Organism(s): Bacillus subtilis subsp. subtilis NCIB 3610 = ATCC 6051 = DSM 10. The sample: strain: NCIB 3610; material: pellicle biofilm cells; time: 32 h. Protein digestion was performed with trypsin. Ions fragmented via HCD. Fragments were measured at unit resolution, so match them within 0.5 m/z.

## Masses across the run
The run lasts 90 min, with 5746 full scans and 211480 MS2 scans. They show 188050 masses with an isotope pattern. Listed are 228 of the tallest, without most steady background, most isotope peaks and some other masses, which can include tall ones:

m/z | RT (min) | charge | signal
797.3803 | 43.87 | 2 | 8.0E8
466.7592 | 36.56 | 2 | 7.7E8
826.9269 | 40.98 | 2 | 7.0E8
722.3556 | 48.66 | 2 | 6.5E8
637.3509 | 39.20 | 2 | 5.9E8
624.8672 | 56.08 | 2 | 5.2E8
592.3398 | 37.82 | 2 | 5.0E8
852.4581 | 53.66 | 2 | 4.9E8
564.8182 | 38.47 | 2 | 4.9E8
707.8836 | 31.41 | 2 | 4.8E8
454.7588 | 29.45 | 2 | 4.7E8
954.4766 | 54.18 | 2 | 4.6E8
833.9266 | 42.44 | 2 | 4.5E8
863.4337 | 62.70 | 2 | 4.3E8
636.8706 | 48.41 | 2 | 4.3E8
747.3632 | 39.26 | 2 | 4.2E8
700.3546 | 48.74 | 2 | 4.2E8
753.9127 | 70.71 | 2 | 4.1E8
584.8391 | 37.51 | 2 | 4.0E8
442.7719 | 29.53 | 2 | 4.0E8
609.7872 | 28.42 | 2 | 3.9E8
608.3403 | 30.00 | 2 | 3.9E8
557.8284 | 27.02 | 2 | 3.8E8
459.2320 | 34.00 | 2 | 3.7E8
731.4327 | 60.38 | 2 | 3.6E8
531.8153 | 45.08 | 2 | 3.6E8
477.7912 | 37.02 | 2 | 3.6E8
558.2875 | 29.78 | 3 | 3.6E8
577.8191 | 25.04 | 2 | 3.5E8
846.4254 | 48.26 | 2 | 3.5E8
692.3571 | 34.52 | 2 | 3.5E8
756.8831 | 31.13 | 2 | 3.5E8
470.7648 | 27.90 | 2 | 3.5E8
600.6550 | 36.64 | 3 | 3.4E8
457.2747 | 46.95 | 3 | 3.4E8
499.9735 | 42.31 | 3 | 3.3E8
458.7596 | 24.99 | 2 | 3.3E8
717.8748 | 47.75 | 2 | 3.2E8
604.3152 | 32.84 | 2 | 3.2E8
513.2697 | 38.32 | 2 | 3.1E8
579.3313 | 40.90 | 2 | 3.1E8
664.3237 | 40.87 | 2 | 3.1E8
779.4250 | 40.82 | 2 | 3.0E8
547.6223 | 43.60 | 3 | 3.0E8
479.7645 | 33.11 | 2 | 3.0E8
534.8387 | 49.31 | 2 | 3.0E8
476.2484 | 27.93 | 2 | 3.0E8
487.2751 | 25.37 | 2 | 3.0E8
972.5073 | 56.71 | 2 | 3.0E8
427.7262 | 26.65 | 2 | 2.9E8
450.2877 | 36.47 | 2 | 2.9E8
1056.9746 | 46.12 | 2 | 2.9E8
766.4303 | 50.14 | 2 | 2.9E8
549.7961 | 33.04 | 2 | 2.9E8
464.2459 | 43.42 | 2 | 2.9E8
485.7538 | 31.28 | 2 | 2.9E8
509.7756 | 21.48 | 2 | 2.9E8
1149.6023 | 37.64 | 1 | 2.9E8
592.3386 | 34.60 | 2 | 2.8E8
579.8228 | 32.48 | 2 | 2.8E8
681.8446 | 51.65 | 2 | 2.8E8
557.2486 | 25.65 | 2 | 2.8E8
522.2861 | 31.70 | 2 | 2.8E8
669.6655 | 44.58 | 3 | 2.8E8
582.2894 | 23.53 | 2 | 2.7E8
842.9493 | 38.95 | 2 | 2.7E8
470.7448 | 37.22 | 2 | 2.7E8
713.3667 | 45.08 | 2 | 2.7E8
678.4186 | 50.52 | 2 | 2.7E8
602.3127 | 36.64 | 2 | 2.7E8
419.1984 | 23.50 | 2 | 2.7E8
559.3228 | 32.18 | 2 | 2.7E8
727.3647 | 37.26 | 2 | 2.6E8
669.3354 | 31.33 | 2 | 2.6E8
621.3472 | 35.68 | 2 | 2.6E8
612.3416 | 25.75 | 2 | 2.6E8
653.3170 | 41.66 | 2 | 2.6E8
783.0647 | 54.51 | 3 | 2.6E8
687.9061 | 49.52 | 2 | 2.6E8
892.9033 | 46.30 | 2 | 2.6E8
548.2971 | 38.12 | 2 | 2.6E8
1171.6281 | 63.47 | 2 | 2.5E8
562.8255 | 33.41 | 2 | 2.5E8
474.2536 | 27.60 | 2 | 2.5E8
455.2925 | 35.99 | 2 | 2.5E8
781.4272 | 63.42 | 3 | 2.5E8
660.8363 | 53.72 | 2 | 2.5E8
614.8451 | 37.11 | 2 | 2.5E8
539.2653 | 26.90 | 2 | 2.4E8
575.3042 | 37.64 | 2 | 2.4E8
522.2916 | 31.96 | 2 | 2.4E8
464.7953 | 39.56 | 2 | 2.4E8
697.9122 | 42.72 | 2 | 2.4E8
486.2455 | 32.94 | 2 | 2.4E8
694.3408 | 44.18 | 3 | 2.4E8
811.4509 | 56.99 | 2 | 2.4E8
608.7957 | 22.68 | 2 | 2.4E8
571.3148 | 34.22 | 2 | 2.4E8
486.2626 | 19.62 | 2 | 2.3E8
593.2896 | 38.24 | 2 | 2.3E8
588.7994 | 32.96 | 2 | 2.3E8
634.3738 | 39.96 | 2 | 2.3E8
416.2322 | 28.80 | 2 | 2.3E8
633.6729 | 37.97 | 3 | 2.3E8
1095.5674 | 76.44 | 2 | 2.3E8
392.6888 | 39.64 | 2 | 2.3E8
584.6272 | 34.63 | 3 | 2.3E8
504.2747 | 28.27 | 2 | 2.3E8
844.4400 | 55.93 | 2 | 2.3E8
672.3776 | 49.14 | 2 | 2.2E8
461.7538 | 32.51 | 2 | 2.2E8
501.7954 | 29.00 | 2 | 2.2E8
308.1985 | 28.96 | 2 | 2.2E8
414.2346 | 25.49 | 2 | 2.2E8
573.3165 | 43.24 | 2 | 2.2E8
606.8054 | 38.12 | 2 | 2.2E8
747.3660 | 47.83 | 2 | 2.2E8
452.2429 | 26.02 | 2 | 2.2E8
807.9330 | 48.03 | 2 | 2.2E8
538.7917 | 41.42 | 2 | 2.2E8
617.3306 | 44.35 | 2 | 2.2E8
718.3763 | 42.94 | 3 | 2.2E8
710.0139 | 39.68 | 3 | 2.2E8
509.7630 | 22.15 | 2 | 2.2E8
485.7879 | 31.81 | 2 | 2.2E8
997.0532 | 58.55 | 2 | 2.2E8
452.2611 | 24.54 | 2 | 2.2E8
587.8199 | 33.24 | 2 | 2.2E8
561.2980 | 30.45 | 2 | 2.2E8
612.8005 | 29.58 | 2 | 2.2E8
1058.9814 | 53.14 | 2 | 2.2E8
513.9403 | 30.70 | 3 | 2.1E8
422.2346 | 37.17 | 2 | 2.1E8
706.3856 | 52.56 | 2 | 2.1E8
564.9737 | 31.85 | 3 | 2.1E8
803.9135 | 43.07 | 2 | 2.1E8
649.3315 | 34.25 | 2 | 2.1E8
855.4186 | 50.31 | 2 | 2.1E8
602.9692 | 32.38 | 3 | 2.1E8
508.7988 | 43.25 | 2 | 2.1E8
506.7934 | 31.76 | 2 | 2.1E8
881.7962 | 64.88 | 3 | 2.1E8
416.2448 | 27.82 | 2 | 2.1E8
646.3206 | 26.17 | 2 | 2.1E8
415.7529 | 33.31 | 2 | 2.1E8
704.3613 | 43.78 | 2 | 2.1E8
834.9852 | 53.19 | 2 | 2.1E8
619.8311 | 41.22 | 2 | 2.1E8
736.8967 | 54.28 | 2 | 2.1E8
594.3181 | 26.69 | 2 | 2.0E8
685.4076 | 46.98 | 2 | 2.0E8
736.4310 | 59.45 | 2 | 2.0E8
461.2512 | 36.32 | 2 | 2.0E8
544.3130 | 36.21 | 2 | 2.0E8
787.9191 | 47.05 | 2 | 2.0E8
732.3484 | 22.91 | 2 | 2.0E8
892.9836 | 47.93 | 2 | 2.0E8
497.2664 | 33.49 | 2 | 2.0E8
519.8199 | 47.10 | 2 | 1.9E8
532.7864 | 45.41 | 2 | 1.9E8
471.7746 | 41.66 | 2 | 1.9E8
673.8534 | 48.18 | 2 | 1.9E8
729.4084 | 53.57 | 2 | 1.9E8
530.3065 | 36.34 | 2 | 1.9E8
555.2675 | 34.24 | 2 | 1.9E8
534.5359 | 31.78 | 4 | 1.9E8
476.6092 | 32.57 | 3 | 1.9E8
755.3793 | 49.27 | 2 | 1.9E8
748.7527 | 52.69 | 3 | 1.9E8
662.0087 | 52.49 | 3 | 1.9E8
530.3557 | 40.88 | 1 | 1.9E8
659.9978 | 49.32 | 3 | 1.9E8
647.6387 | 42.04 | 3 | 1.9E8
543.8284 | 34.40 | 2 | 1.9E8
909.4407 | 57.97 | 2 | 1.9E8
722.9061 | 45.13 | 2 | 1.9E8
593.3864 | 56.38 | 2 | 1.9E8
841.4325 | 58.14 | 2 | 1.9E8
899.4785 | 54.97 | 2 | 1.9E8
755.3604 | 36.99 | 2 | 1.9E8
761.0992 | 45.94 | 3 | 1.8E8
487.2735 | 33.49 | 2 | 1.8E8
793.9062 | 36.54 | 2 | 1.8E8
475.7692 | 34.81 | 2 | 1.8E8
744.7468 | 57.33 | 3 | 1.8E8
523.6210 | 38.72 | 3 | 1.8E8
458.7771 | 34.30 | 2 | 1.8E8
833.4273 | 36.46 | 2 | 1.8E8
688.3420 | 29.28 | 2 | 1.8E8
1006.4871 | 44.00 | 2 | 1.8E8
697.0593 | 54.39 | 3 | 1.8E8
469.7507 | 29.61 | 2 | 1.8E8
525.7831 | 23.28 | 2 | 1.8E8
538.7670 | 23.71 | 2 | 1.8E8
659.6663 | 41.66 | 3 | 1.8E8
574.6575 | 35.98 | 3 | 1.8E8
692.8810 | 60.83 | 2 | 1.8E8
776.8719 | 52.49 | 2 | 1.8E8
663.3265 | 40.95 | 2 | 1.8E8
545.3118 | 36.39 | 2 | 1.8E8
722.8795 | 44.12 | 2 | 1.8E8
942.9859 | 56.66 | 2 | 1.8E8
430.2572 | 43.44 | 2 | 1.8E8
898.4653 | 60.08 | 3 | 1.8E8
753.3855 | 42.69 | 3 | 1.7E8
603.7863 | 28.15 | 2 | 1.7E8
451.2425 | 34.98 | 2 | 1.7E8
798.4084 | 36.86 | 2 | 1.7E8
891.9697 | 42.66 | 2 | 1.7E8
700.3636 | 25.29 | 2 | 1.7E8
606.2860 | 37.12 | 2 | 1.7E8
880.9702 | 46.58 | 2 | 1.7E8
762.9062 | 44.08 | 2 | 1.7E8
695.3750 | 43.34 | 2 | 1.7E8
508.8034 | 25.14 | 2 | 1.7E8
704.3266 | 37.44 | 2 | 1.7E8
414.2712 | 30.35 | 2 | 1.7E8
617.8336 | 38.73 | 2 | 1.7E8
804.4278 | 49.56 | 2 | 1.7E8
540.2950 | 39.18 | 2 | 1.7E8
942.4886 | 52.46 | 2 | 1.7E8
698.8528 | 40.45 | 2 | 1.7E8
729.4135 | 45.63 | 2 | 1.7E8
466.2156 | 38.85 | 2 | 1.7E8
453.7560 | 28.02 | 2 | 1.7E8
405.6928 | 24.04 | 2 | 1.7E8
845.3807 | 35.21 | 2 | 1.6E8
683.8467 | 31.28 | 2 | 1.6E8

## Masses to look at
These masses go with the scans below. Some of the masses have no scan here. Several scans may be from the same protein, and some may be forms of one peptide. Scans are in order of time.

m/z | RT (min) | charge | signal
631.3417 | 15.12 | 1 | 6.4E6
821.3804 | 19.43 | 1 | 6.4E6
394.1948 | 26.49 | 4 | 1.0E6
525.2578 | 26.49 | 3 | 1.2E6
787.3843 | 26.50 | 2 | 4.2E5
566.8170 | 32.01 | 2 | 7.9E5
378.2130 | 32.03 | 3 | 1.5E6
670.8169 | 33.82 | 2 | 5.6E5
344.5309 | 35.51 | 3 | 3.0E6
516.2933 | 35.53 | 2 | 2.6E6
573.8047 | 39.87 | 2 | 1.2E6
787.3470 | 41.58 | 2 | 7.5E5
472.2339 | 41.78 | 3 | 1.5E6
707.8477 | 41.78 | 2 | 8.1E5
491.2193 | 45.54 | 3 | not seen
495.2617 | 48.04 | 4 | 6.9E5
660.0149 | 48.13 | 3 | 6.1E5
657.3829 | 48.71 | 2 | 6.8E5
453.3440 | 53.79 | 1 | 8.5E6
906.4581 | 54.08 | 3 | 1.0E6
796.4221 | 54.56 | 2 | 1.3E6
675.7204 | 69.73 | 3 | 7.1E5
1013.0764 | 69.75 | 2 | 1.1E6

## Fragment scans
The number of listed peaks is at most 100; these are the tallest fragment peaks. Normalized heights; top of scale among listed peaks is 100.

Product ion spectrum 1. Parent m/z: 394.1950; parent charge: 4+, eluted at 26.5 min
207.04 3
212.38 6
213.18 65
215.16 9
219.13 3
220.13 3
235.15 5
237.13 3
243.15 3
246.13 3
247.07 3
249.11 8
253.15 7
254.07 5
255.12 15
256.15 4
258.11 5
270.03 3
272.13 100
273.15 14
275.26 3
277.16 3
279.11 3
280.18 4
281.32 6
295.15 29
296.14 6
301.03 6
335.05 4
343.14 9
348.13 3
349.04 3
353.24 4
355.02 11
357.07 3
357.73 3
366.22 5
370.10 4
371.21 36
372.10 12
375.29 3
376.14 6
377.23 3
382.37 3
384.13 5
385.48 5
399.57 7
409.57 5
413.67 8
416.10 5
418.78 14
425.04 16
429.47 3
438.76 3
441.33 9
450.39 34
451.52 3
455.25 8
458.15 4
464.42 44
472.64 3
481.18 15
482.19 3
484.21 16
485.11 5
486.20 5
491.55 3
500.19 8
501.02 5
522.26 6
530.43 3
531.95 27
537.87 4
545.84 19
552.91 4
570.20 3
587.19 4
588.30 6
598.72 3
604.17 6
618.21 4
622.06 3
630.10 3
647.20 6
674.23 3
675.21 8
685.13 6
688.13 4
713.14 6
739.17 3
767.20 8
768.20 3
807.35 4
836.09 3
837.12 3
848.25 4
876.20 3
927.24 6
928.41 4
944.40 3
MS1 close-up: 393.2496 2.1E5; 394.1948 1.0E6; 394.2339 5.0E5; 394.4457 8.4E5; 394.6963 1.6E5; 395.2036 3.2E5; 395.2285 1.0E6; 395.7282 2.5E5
Sequence: TLYHDHC(+57.02)YIVPR - almost certain
Annotated peaks:
b2 215.16
y2-NH3 255.12
y2 272.13
y3 371.21
y3 isotope 372.10
b7-H2O++ 455.25
b7++ 464.42
y4 484.21
y4 isotope 485.11
b8++ 545.84
b6 767.20
b6 isotope 768.20
y6 807.35
b7 927.24
b7 isotope 928.41
y7 944.40

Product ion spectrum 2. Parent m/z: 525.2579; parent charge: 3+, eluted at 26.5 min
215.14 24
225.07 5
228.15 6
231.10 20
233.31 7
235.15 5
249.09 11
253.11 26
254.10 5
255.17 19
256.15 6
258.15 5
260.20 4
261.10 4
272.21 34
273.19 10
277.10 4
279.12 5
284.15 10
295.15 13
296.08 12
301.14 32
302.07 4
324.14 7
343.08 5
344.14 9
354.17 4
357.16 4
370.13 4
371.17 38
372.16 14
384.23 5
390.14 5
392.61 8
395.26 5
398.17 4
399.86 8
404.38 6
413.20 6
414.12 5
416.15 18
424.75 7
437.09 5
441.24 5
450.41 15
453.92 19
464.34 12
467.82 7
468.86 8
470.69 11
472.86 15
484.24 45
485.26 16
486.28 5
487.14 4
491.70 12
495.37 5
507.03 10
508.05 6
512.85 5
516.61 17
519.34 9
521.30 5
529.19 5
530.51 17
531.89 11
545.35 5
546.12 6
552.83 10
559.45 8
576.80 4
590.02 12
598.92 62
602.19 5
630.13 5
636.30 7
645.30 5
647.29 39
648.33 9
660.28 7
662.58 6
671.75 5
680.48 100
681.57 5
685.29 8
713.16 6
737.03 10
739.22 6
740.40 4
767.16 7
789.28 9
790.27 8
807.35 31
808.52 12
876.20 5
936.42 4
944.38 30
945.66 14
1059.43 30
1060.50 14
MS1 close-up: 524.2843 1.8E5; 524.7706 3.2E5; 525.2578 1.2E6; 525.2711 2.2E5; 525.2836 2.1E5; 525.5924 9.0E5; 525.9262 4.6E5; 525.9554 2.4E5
Same neutral mass as scan 1, at another charge and at about the same time. The peaks in common include scan 1's b2, y2, y3, y4, y6 and y7.
Sequence: TLYHDHC(+57.02)YIVPR - almost certain
Annotated peaks:
b2 215.14
y2 272.21
y3 371.17
y3 isotope 372.16
b6++ 384.23
y10+++ 453.92
y7++ 472.86
y4 484.24
y4 isotope 485.26
y11+++ 491.70
precursor-H2O+++ 519.34
y8++ 530.51
y9++ 598.92
b5 630.13
y5 647.29
y5 isotope 648.33
y10++ 680.48
y11++ 737.03
y6 807.35
y6 isotope 808.52
y7 944.38
y8 1059.43
y8 isotope 1060.50

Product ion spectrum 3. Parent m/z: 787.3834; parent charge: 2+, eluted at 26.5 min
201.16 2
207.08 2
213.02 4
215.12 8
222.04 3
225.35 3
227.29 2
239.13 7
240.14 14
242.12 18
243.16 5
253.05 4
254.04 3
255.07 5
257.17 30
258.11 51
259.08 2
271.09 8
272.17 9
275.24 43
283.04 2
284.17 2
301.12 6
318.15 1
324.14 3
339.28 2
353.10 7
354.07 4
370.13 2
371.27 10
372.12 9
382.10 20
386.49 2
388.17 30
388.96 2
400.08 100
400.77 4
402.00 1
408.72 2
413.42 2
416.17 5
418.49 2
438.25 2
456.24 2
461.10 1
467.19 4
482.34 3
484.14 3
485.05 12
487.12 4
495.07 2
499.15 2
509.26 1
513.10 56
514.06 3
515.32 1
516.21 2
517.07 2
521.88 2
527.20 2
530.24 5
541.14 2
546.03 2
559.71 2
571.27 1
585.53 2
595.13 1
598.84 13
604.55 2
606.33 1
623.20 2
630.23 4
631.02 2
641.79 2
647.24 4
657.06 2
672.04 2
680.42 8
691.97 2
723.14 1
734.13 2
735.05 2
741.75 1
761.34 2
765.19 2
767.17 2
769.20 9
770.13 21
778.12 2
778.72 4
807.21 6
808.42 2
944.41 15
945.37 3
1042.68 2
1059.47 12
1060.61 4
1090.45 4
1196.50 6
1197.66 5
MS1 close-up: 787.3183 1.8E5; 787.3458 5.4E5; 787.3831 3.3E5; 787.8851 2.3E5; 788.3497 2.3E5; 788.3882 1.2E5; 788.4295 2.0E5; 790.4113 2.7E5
The same neutral mass as scan 2, at another charge and at about the same time. Shared peaks include scan 2's y2, y3, y5, y7, y8, y8++, y9++ and y10++.
Sequence: TLYHDHC(+57.02)YIVPR - highly likely
Annotated peaks:
b2 215.12
y2-NH3 255.07
y2 272.17
y3 371.27
y4-NH3 467.19
y8++ 530.24
y9++ 598.84
b5 630.23
y5 647.24
y10++ 680.42
y7 944.41
y7 isotope 945.37
y8 1059.47
y8 isotope 1060.61
b8 1090.45
y9 1196.50
y9 isotope 1197.66

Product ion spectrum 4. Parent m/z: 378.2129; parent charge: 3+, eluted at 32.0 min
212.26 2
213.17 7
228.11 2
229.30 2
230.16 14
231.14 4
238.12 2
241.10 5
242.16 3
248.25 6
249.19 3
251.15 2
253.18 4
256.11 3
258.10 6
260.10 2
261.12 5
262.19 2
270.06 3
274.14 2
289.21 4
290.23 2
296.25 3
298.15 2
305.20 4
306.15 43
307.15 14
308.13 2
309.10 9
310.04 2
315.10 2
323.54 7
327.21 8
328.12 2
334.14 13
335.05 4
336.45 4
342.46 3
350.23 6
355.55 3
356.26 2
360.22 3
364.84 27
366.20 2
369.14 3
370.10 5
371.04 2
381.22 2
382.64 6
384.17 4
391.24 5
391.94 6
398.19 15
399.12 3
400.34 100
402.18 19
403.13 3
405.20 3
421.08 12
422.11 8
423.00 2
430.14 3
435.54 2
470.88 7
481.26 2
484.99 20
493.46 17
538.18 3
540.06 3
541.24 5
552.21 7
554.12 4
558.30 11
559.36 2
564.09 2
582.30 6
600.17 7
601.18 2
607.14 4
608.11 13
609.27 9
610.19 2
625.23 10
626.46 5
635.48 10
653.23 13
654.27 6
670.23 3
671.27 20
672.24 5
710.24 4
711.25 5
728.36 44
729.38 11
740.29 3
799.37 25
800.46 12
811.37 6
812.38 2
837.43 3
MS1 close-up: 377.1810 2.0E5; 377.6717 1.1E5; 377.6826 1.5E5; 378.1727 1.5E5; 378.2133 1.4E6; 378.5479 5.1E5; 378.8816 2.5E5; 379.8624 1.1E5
Sequence: FWAGLRPGTK - almost certain
Annotated peaks:
y2-H2O 230.16
y3 305.20
a2 306.15
b2 334.14
y7++ 364.84
y8++ 400.34
y4 402.18
y4 isotope 403.13
b3 405.20
y9++ 493.46
y5 558.30
y5 isotope 559.36
y6 671.27
y6 isotope 672.24
y7 728.36
y7 isotope 729.38
y8 799.37
y8 isotope 800.46

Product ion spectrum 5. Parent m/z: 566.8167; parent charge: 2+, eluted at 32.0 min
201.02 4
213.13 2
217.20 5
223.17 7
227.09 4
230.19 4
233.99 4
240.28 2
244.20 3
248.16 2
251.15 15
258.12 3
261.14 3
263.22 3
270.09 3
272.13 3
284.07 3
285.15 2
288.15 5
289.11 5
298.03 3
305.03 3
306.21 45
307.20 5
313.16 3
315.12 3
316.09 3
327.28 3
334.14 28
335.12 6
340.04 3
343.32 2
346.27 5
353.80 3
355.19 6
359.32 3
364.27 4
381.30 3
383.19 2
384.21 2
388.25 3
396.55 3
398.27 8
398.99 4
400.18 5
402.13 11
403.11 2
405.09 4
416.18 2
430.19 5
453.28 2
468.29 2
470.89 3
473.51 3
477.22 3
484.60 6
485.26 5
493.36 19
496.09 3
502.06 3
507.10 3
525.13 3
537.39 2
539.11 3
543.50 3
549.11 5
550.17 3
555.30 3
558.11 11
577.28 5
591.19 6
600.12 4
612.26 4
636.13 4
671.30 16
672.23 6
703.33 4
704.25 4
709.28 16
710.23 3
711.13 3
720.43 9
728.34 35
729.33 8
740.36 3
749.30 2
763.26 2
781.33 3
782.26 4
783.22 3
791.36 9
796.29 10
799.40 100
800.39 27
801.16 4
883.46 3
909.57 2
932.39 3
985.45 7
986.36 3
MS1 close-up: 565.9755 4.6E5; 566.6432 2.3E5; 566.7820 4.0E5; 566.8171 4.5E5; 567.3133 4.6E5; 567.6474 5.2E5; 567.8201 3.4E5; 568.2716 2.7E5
Same neutral mass as scan 4, in a different charge state and at about the same time. Recurring here: that scan's b2, b3, y3, y4, y6, y7, y8 and y9++.
Sequence: FWAGLRPGTK - almost certain
Annotated peaks:
y2 248.16
y3 305.03
a2 306.21
b2-H2O 316.09
b2 334.14
y4 402.13
y4 isotope 403.11
b3 405.09
y9++ 493.36
y6 671.30
y6 isotope 672.23
y7 728.34
y7 isotope 729.33
y8-H2O 781.33
y8 799.40
y8 isotope 800.39
y9 985.45

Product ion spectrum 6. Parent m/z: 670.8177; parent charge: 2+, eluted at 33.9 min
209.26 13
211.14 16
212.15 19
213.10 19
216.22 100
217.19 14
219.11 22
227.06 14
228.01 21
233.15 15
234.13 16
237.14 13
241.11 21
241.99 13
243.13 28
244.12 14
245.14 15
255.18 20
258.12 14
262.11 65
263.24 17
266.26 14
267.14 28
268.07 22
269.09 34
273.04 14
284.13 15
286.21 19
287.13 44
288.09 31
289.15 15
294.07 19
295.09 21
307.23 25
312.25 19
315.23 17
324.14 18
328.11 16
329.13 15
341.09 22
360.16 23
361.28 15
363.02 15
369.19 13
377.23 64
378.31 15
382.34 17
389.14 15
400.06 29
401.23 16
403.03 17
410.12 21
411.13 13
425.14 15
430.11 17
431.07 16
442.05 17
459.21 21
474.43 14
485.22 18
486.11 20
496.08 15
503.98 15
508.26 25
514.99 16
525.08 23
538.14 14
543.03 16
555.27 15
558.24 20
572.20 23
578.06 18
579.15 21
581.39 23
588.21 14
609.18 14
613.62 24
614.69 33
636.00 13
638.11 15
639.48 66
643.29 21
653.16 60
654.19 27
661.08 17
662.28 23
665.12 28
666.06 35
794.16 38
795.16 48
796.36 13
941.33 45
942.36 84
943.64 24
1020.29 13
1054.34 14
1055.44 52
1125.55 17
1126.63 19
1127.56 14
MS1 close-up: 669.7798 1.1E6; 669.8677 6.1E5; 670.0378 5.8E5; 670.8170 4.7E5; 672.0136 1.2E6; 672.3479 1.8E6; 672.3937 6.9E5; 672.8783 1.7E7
Sequence: NTALFESGTMGGR - almost certain
Annotated peaks:
b2 216.22
b3-H2O 269.09
b3 287.13
b4 400.06
y6 578.06
y7 665.12
y8 794.16
y9 941.33
y10 1054.34
y11 1125.55

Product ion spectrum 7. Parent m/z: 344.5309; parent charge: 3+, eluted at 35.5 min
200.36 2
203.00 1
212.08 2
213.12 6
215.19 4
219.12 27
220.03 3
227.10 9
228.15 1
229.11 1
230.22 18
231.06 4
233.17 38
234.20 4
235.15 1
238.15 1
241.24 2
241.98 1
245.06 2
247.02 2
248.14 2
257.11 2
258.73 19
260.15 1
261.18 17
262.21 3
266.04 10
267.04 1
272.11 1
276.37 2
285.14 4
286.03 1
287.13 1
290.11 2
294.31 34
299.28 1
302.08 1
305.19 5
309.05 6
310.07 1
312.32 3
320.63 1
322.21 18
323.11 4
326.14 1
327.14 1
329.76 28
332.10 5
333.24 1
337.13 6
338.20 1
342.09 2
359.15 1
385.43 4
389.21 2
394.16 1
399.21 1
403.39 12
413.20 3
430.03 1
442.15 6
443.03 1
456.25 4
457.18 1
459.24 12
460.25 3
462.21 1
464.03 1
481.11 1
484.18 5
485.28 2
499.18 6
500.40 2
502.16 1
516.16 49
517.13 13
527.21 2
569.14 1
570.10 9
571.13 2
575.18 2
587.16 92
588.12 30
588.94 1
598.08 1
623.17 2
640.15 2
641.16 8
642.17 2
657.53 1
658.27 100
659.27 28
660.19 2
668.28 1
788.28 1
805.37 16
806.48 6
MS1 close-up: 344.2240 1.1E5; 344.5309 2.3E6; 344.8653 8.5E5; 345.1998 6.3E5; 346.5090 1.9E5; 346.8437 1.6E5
Sequence: ILFAAGHFR - almost certain
Annotated peaks:
b2 227.10
y3++ 230.22
y4++ or b5++ 258.73
y5++ 294.31
y2-NH3 305.19
y2 322.21
y6++ 329.76
y7++ 403.39
y3-NH3 442.15
y3-NH3 isotope 443.03
y3 459.24
y3 isotope 460.25
y4 or b5 516.16
y5 587.16
y5 isotope 588.12
y6-NH3 641.16
y6-NH3 isotope 642.17
y6 658.27
y6 isotope 659.27
y7 805.37
y7 isotope 806.48

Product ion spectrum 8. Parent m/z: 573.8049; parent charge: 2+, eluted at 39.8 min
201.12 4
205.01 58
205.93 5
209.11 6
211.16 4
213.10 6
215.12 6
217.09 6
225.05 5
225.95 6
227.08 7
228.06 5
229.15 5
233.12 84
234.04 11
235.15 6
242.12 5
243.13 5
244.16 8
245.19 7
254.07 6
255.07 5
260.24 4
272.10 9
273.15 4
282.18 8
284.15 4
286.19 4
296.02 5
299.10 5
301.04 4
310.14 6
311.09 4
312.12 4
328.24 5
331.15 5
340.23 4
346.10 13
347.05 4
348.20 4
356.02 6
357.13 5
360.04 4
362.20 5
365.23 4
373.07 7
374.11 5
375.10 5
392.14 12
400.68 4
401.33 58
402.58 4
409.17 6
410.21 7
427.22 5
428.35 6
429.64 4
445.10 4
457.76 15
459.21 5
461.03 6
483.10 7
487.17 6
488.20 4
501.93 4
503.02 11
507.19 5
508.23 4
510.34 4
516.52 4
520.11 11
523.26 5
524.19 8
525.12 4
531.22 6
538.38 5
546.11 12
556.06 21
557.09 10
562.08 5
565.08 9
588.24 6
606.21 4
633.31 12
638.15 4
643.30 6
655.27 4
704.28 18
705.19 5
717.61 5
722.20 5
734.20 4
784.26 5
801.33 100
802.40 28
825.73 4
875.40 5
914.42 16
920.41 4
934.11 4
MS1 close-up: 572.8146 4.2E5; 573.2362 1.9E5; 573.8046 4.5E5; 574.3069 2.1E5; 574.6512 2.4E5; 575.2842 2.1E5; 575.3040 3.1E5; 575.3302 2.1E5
Sequence: TMLPAIQNMK - almost certain
Annotated peaks:
a2 205.01
b2 233.12
b3 346.10
y3-NH3 375.10
y3 392.14
y7++ 401.33
y8++ 457.76
y4 520.11
y5 633.31
y6 704.28
y6 isotope 705.19
y7 801.33
y7 isotope 802.40
y8 914.42

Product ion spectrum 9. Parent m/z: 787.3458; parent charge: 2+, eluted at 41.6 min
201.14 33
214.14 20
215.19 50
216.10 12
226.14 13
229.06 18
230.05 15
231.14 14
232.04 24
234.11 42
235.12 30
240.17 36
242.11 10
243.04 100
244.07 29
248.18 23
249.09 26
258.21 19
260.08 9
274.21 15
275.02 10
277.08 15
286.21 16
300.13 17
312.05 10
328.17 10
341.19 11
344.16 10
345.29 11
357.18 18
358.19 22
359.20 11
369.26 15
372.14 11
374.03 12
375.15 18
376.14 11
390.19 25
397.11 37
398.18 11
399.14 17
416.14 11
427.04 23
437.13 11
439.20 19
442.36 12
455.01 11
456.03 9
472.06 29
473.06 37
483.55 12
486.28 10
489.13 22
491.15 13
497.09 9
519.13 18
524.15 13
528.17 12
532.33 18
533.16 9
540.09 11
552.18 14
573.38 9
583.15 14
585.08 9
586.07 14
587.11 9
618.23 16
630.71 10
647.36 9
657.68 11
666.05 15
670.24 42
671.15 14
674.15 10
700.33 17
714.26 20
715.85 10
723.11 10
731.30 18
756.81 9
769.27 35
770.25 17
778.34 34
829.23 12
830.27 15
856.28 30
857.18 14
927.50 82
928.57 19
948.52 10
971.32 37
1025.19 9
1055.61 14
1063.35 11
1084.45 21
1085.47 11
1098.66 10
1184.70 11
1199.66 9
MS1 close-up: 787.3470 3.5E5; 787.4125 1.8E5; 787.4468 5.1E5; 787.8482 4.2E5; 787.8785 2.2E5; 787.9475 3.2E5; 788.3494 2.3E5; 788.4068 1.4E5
Sequence: QMDDLDSVSWYSK - almost certain
Annotated peaks:
a2 232.04
y2 234.11
b2-NH3 243.04
b2 260.08
b3 375.15
y3 397.11
y3 isotope 398.18
b4-H2O 472.06
b4-NH3 473.06
y8++ 486.28
y4 583.15
b5-H2O 585.08
b5-NH3 586.07
y11++ 657.68
y5 670.24
y5 isotope 671.15
y6 769.27
y6 isotope 770.25
precursor-H2O++ 778.34
y7 856.28
y7 isotope 857.18
y8 971.32
y9 1084.45
y9 isotope 1085.47

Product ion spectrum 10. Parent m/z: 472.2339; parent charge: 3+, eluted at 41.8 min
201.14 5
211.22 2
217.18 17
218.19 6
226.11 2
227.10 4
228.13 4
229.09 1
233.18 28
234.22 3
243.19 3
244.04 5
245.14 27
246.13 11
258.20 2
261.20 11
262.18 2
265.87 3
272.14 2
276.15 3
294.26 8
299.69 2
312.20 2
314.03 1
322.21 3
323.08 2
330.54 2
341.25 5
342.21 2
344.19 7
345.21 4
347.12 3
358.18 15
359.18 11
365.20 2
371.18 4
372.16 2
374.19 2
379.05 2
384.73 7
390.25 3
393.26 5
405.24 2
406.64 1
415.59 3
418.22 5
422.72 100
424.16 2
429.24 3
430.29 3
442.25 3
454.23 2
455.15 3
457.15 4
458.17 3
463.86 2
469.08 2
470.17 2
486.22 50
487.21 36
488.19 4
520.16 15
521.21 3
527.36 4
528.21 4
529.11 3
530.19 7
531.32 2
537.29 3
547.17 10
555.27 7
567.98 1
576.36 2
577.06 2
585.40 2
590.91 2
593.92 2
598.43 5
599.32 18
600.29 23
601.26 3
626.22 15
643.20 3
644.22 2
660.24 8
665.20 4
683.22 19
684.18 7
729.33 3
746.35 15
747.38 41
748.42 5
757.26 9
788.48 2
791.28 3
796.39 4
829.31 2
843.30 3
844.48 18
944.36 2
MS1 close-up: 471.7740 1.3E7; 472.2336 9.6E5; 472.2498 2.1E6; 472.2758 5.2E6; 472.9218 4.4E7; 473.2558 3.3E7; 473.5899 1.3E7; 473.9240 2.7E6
Sequence: EVNQDWLHAFR - highly likely
Annotated peaks:
a2 201.14
y3 393.26
y4 530.19
y4 isotope 531.32
b9++ 547.17
y9++ 593.92

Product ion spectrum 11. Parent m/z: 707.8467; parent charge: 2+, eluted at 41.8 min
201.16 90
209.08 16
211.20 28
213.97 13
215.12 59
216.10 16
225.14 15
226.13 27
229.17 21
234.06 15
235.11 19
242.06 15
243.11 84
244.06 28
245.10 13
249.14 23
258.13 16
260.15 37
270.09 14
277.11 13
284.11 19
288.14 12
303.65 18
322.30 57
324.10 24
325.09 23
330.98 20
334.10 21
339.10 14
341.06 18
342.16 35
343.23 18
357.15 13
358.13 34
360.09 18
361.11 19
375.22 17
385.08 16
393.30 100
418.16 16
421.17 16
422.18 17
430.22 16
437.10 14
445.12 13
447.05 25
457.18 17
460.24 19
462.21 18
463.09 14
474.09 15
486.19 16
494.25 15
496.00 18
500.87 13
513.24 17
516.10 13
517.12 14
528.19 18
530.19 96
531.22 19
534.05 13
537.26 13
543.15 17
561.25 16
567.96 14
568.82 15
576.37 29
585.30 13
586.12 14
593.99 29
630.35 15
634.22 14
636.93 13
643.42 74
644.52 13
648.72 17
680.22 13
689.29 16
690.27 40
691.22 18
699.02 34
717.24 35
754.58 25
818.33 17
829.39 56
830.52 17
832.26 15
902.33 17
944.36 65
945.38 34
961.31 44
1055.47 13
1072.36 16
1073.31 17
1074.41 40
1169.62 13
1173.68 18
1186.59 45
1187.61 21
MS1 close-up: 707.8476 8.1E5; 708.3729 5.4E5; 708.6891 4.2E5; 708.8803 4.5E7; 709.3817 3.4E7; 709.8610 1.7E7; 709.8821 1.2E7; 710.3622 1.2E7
The same neutral mass as scan 10, at another charge and at about the same time. Recurring here: scan 10's y3, y4 and y9++.
Sequence: EVNQDWLHAFR - almost certain
Annotated peaks:
a2 201.16
b2-H2O 211.20
b2 229.17
y2 or y5++ 322.30
y3-H2O 375.22
y3 393.30
y4-NH3 513.24
y4 530.19
y4 isotope 531.22
b5 586.12
y9++ 593.99
y5 643.42
y5 isotope 644.52
precursor-H2O++ 699.02
y6 829.39
y6 isotope 830.52
y7 944.36
y7 isotope 945.38
y8 1072.36
y9 1186.59
y9 isotope 1187.61

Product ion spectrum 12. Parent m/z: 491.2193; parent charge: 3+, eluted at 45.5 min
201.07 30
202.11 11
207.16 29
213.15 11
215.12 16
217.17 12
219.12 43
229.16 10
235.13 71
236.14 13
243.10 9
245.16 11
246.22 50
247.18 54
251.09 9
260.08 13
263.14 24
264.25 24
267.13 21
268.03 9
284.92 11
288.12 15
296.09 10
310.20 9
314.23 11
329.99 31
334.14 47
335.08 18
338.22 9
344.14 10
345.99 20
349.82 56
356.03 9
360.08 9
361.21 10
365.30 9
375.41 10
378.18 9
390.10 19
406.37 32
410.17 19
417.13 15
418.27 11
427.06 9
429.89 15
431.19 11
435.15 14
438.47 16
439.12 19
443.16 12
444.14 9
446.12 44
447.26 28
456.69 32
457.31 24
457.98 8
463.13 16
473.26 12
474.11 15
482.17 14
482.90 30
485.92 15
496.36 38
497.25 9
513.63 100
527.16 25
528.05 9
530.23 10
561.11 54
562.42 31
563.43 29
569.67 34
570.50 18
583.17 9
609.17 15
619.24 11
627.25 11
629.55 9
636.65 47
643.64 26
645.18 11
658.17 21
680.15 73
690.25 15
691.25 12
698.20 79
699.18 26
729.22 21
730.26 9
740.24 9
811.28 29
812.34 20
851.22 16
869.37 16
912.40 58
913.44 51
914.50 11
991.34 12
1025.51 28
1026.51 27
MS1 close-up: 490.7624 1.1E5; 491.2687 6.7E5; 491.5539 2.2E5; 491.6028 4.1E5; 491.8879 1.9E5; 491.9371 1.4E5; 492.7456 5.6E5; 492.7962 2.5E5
Sequence: DAFFDFAMHSQR - highly likely
Annotated peaks:
b3 334.14
y6++ 365.30
y3 390.10
b8++ 473.26
y8++ 496.36
y4 527.16
y4 isotope 528.05
y9++ 569.67
y10++ 643.64
y5 658.17
y6 729.22
y6 isotope 730.26
y8 991.34

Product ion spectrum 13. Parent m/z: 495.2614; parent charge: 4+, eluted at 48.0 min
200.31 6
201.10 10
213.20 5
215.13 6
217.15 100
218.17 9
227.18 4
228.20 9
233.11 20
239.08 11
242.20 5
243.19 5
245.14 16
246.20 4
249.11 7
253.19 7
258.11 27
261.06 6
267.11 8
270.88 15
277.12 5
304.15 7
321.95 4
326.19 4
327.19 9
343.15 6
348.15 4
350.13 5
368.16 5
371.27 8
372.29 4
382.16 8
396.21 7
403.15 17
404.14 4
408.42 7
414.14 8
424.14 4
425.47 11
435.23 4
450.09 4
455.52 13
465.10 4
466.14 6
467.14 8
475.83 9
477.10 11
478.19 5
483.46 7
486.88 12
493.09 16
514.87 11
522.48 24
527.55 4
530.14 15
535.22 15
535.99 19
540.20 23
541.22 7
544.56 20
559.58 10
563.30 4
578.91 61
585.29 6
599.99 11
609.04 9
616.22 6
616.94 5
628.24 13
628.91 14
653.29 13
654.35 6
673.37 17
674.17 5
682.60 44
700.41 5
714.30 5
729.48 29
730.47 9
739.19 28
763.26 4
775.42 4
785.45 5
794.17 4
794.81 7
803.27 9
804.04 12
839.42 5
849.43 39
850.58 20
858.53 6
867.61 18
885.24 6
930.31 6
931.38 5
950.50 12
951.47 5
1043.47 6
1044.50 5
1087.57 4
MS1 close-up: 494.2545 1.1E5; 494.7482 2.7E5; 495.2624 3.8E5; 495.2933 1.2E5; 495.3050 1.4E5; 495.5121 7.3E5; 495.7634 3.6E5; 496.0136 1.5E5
Sequence: MLGAEIFEHTPVLHVER - almost certain
Annotated peaks:
a2 217.15
b2 245.14
y2 304.15
y5++ 327.19
y3 403.15
y3 isotope 404.14
y11+++ 455.52
y8++ 475.83
y12+++ 493.09
b9++ 514.87
y4 540.20
y4 isotope 541.22
y9++ 544.56
y15+++ 578.91
y10++ 609.04
y5 653.29
y5 isotope 654.35
y11++ 682.60
y13++ 803.27
y7 849.43
y7 isotope 850.58
y15++ 867.61
y8 950.50
y8 isotope 951.47
y9 1087.57

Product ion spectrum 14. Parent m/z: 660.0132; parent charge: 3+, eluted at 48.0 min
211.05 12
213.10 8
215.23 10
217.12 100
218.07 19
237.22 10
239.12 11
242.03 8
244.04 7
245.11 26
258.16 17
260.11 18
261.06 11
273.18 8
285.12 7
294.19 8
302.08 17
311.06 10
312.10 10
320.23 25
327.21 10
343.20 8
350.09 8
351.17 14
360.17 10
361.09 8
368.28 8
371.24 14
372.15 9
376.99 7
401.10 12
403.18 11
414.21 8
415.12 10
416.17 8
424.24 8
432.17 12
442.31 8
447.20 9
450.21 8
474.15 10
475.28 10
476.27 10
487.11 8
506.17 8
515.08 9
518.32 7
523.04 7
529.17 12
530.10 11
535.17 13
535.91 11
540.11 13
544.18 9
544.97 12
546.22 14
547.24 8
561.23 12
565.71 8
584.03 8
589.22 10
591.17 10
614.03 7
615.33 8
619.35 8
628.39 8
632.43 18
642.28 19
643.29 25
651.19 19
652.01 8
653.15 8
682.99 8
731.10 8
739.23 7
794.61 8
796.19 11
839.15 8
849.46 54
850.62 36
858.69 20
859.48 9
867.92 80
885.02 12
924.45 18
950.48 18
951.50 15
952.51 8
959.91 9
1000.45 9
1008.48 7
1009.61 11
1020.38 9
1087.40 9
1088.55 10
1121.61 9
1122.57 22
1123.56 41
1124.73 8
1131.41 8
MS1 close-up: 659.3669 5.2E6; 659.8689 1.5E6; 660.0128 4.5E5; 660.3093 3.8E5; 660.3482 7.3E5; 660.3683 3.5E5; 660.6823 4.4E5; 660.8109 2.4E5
The same neutral mass as scan 13, in a different charge state and at about the same time. The peaks in common include that scan's b2, y3, y4, y7, y8, y9++ and y15++.
Sequence: MLGAEIFEHTPVLHVER - almost certain
Annotated peaks:
a2 217.12
b2 245.11
b3 302.08
y3 403.18
a5 474.15
y4 540.11
y9++ 544.18
b10++ 565.71
b11++ 614.03
b6 615.33
y14++ 839.15
y7 849.46
y7 isotope 850.62
y15++ 867.92
y16++ 924.45
y8 950.48

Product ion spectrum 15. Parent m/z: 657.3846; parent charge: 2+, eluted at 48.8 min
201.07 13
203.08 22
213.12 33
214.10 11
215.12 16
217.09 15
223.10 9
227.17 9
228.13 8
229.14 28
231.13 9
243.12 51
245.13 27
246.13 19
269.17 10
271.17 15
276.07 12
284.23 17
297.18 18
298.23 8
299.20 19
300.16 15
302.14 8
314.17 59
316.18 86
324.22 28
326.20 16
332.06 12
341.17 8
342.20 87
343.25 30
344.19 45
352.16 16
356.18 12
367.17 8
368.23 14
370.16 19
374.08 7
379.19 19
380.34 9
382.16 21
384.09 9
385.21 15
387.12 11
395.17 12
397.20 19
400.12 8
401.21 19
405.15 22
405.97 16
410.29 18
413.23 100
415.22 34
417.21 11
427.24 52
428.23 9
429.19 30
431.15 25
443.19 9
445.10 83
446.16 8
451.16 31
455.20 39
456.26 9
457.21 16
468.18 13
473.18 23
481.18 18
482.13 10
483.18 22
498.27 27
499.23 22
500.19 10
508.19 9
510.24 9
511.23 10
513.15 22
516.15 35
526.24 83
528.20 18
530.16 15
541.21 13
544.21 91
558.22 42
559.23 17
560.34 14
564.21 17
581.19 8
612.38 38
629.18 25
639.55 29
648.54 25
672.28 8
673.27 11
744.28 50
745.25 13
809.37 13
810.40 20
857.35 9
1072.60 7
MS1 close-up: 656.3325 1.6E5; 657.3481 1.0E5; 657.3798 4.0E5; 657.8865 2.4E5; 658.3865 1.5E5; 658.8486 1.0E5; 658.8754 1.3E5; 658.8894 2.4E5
Sequence: QLGLNNAFLPVK - about even
Annotated peaks:
a3 271.17
b3 299.20
a5 498.27
b5 526.24
precursor-H2O++ 648.54
y10 1072.60

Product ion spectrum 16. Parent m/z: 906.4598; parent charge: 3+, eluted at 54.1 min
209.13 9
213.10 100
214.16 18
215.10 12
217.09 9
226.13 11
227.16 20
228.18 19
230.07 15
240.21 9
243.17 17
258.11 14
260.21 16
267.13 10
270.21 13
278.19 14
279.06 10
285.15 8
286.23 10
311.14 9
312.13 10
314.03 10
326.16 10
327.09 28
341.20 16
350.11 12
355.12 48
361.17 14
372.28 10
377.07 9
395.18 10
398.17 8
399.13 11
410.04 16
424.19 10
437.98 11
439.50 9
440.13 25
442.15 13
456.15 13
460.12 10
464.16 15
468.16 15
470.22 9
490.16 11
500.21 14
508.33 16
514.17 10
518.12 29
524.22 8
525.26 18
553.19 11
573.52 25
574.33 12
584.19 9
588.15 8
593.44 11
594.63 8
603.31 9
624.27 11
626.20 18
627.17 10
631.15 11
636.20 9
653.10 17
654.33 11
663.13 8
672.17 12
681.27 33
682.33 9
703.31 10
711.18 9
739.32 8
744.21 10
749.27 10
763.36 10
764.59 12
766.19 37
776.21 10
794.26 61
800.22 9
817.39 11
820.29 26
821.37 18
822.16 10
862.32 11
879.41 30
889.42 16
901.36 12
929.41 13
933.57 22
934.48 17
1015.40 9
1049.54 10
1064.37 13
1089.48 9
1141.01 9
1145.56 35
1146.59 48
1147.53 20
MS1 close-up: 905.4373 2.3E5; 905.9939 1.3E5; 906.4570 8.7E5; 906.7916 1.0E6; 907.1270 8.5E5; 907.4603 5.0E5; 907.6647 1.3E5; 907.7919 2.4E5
Sequence: LVVGATMKPGDWSETPDLGGLESVMK - almost certain
Annotated peaks:
b2 213.10
y2 278.19
b3 312.13
y3 377.07
b5 440.13
y4 464.16
y5 593.44
y7 763.36
y8 820.29
y9 933.57
y11 1145.56

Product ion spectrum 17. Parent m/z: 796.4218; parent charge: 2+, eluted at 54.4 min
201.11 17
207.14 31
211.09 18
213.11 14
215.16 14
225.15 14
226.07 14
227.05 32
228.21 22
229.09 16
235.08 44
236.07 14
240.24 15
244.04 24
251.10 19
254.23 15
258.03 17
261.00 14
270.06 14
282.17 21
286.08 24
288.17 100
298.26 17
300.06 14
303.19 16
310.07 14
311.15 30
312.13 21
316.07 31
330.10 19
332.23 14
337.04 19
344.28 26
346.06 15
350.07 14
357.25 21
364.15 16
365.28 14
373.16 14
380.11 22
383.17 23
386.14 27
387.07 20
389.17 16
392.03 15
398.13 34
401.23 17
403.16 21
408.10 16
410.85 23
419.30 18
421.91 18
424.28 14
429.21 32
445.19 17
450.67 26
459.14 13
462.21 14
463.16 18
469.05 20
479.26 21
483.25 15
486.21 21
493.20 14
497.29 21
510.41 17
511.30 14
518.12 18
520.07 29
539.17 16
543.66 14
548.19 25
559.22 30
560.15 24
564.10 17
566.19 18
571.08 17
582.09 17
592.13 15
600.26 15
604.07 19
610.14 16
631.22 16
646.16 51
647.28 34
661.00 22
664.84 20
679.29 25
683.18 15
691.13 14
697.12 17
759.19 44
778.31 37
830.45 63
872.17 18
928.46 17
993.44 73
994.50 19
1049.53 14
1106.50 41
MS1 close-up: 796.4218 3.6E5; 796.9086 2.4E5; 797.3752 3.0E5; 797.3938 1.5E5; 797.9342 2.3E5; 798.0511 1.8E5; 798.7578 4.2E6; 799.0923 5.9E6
Sequence: GLGEELYALSGVDIR - almost certain
Annotated peaks:
y2-H2O 270.06
y2 288.17
b4 357.25
y3 403.16
b5 486.21
y5 559.22
y6 646.16
y7 759.19
y8 830.45
b9-H2O 928.46
y9 993.44
y9 isotope 994.50
y10 1106.50

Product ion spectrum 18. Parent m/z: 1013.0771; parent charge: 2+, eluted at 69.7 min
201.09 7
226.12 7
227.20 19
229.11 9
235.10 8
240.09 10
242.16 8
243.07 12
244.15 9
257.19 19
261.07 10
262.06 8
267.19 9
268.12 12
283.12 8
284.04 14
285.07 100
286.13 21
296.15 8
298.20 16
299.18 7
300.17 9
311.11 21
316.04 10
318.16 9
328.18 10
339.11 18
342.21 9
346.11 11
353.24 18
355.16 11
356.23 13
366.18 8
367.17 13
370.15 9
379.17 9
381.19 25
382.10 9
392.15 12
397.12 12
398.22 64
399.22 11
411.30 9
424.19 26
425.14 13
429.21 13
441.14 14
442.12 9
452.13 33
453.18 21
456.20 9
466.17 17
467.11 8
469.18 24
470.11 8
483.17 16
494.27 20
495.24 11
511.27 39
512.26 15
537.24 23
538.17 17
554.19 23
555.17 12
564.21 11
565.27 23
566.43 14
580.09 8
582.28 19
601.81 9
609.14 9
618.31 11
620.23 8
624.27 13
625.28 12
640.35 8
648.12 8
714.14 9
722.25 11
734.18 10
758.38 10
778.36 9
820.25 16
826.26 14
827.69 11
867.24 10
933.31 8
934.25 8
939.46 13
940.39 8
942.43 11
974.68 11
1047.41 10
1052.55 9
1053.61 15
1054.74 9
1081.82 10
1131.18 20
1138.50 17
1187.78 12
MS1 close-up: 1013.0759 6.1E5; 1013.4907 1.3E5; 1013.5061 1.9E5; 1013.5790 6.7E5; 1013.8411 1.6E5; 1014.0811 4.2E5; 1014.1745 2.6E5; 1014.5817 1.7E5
Sequence: NGILLAPATGALISDLIMNK - highly likely
Annotated peaks:
y2-H2O 243.07
y2 261.07
b3-NH3 268.12
b3 285.07
a4 370.15
b4-NH3 381.19
b4-NH3 isotope 382.10
y3 392.15
b4 398.22
b4 isotope 399.22
b5-NH3 494.27
b5 511.27
b5 isotope 512.26
b6-H2O 564.21
b6-NH3 565.27
b6 582.28
y5 618.31
y7 820.25
y8 933.31

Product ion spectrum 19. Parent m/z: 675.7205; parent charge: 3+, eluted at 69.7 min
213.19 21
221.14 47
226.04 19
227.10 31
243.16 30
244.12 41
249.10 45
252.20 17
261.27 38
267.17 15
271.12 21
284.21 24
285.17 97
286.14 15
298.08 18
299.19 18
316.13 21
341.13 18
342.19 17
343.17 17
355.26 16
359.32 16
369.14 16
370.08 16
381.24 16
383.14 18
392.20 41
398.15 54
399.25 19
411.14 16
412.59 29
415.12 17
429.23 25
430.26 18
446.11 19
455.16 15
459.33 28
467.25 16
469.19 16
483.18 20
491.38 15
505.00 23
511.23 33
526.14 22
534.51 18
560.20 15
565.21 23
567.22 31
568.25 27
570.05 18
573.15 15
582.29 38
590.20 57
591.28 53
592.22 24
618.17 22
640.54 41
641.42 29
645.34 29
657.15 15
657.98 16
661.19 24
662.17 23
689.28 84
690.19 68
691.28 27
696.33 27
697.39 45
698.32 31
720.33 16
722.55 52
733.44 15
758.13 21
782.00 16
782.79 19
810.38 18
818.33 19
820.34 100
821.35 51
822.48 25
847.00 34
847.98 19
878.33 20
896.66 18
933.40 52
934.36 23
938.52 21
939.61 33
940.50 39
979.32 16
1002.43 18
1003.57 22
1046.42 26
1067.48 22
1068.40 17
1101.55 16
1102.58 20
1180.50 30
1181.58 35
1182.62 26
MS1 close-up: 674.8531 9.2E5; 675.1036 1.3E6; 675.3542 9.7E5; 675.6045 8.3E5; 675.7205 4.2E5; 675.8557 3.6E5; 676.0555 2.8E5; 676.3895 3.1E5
The same neutral mass as scan 18, at another charge and at about the same time. The peaks in common include scan 18's b4, b5, b6, y2, y3, y5, y7 and y8.
Sequence: NGILLAPATGALISDLIMNK - almost certain
Annotated peaks:
y2-H2O 243.16
y2 261.27
b3 285.17
y3 392.20
b4 398.15
b4 isotope 399.25
b5 511.23
b6 582.29
y5 618.17
y14++ 722.55
y6 or b8-NH3 733.44
y15++ 758.13
y7 820.34
y7 isotope 821.35
y8 933.40
y8 isotope 934.36
b19++ 940.50
y9 1046.42

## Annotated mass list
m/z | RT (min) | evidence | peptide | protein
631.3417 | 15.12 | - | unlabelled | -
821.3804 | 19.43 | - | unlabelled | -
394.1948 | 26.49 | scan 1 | TLYHDHC(+57.02)YIVPR | thiO
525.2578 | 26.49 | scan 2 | TLYHDHC(+57.02)YIVPR | thiO
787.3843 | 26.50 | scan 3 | TLYHDHC(+57.02)YIVPR | thiO
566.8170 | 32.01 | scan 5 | FWAGLRPGTK | thiO
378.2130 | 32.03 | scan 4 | FWAGLRPGTK | thiO
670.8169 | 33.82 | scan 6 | NTALFESGTMGGR | thiO
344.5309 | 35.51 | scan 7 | ILFAAGHFR | thiO
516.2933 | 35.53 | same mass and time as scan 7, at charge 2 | ILFAAGHFR | thiO
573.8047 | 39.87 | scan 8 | TMLPAIQNMK | thiO
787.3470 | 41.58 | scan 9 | QMDDLDSVSWYSK | thiO
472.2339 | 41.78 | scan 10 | EVNQDWLHAFR | thiO
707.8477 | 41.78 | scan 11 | EVNQDWLHAFR | thiO
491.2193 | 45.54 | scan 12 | DAFFDFAMHSQR | thiO
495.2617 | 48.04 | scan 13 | MLGAEIFEHTPVLHVER | thiO
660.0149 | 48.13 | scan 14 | MLGAEIFEHTPVLHVER | thiO
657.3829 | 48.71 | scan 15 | QLGLNNAFLPVK (uncertain) | thiO, if the peptide is right
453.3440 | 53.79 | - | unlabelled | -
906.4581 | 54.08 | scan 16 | LVVGATMKPGDWSETPDLGGLESVMK | thiO
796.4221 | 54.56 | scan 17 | GLGEELYALSGVDIR | thiO
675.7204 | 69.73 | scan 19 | NGILLAPATGALISDLIMNK | thiO
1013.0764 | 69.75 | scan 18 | NGILLAPATGALISDLIMNK | thiO

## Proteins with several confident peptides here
- Scans 1, 2, 3, 4, 5, 6, 7, 8, 9, 10, 11, 12, 13, 14, 16, 17, 18 and 19: 12 peptides of Glycine oxidase (thiO, O31616). These scans cover residues 29-41, 60-71, 75-89, 110-122, 163-179, 239-250, 255-280, 284-293, 297-306 and 321-360 of its 369 residues. Scan 15 may belong here too.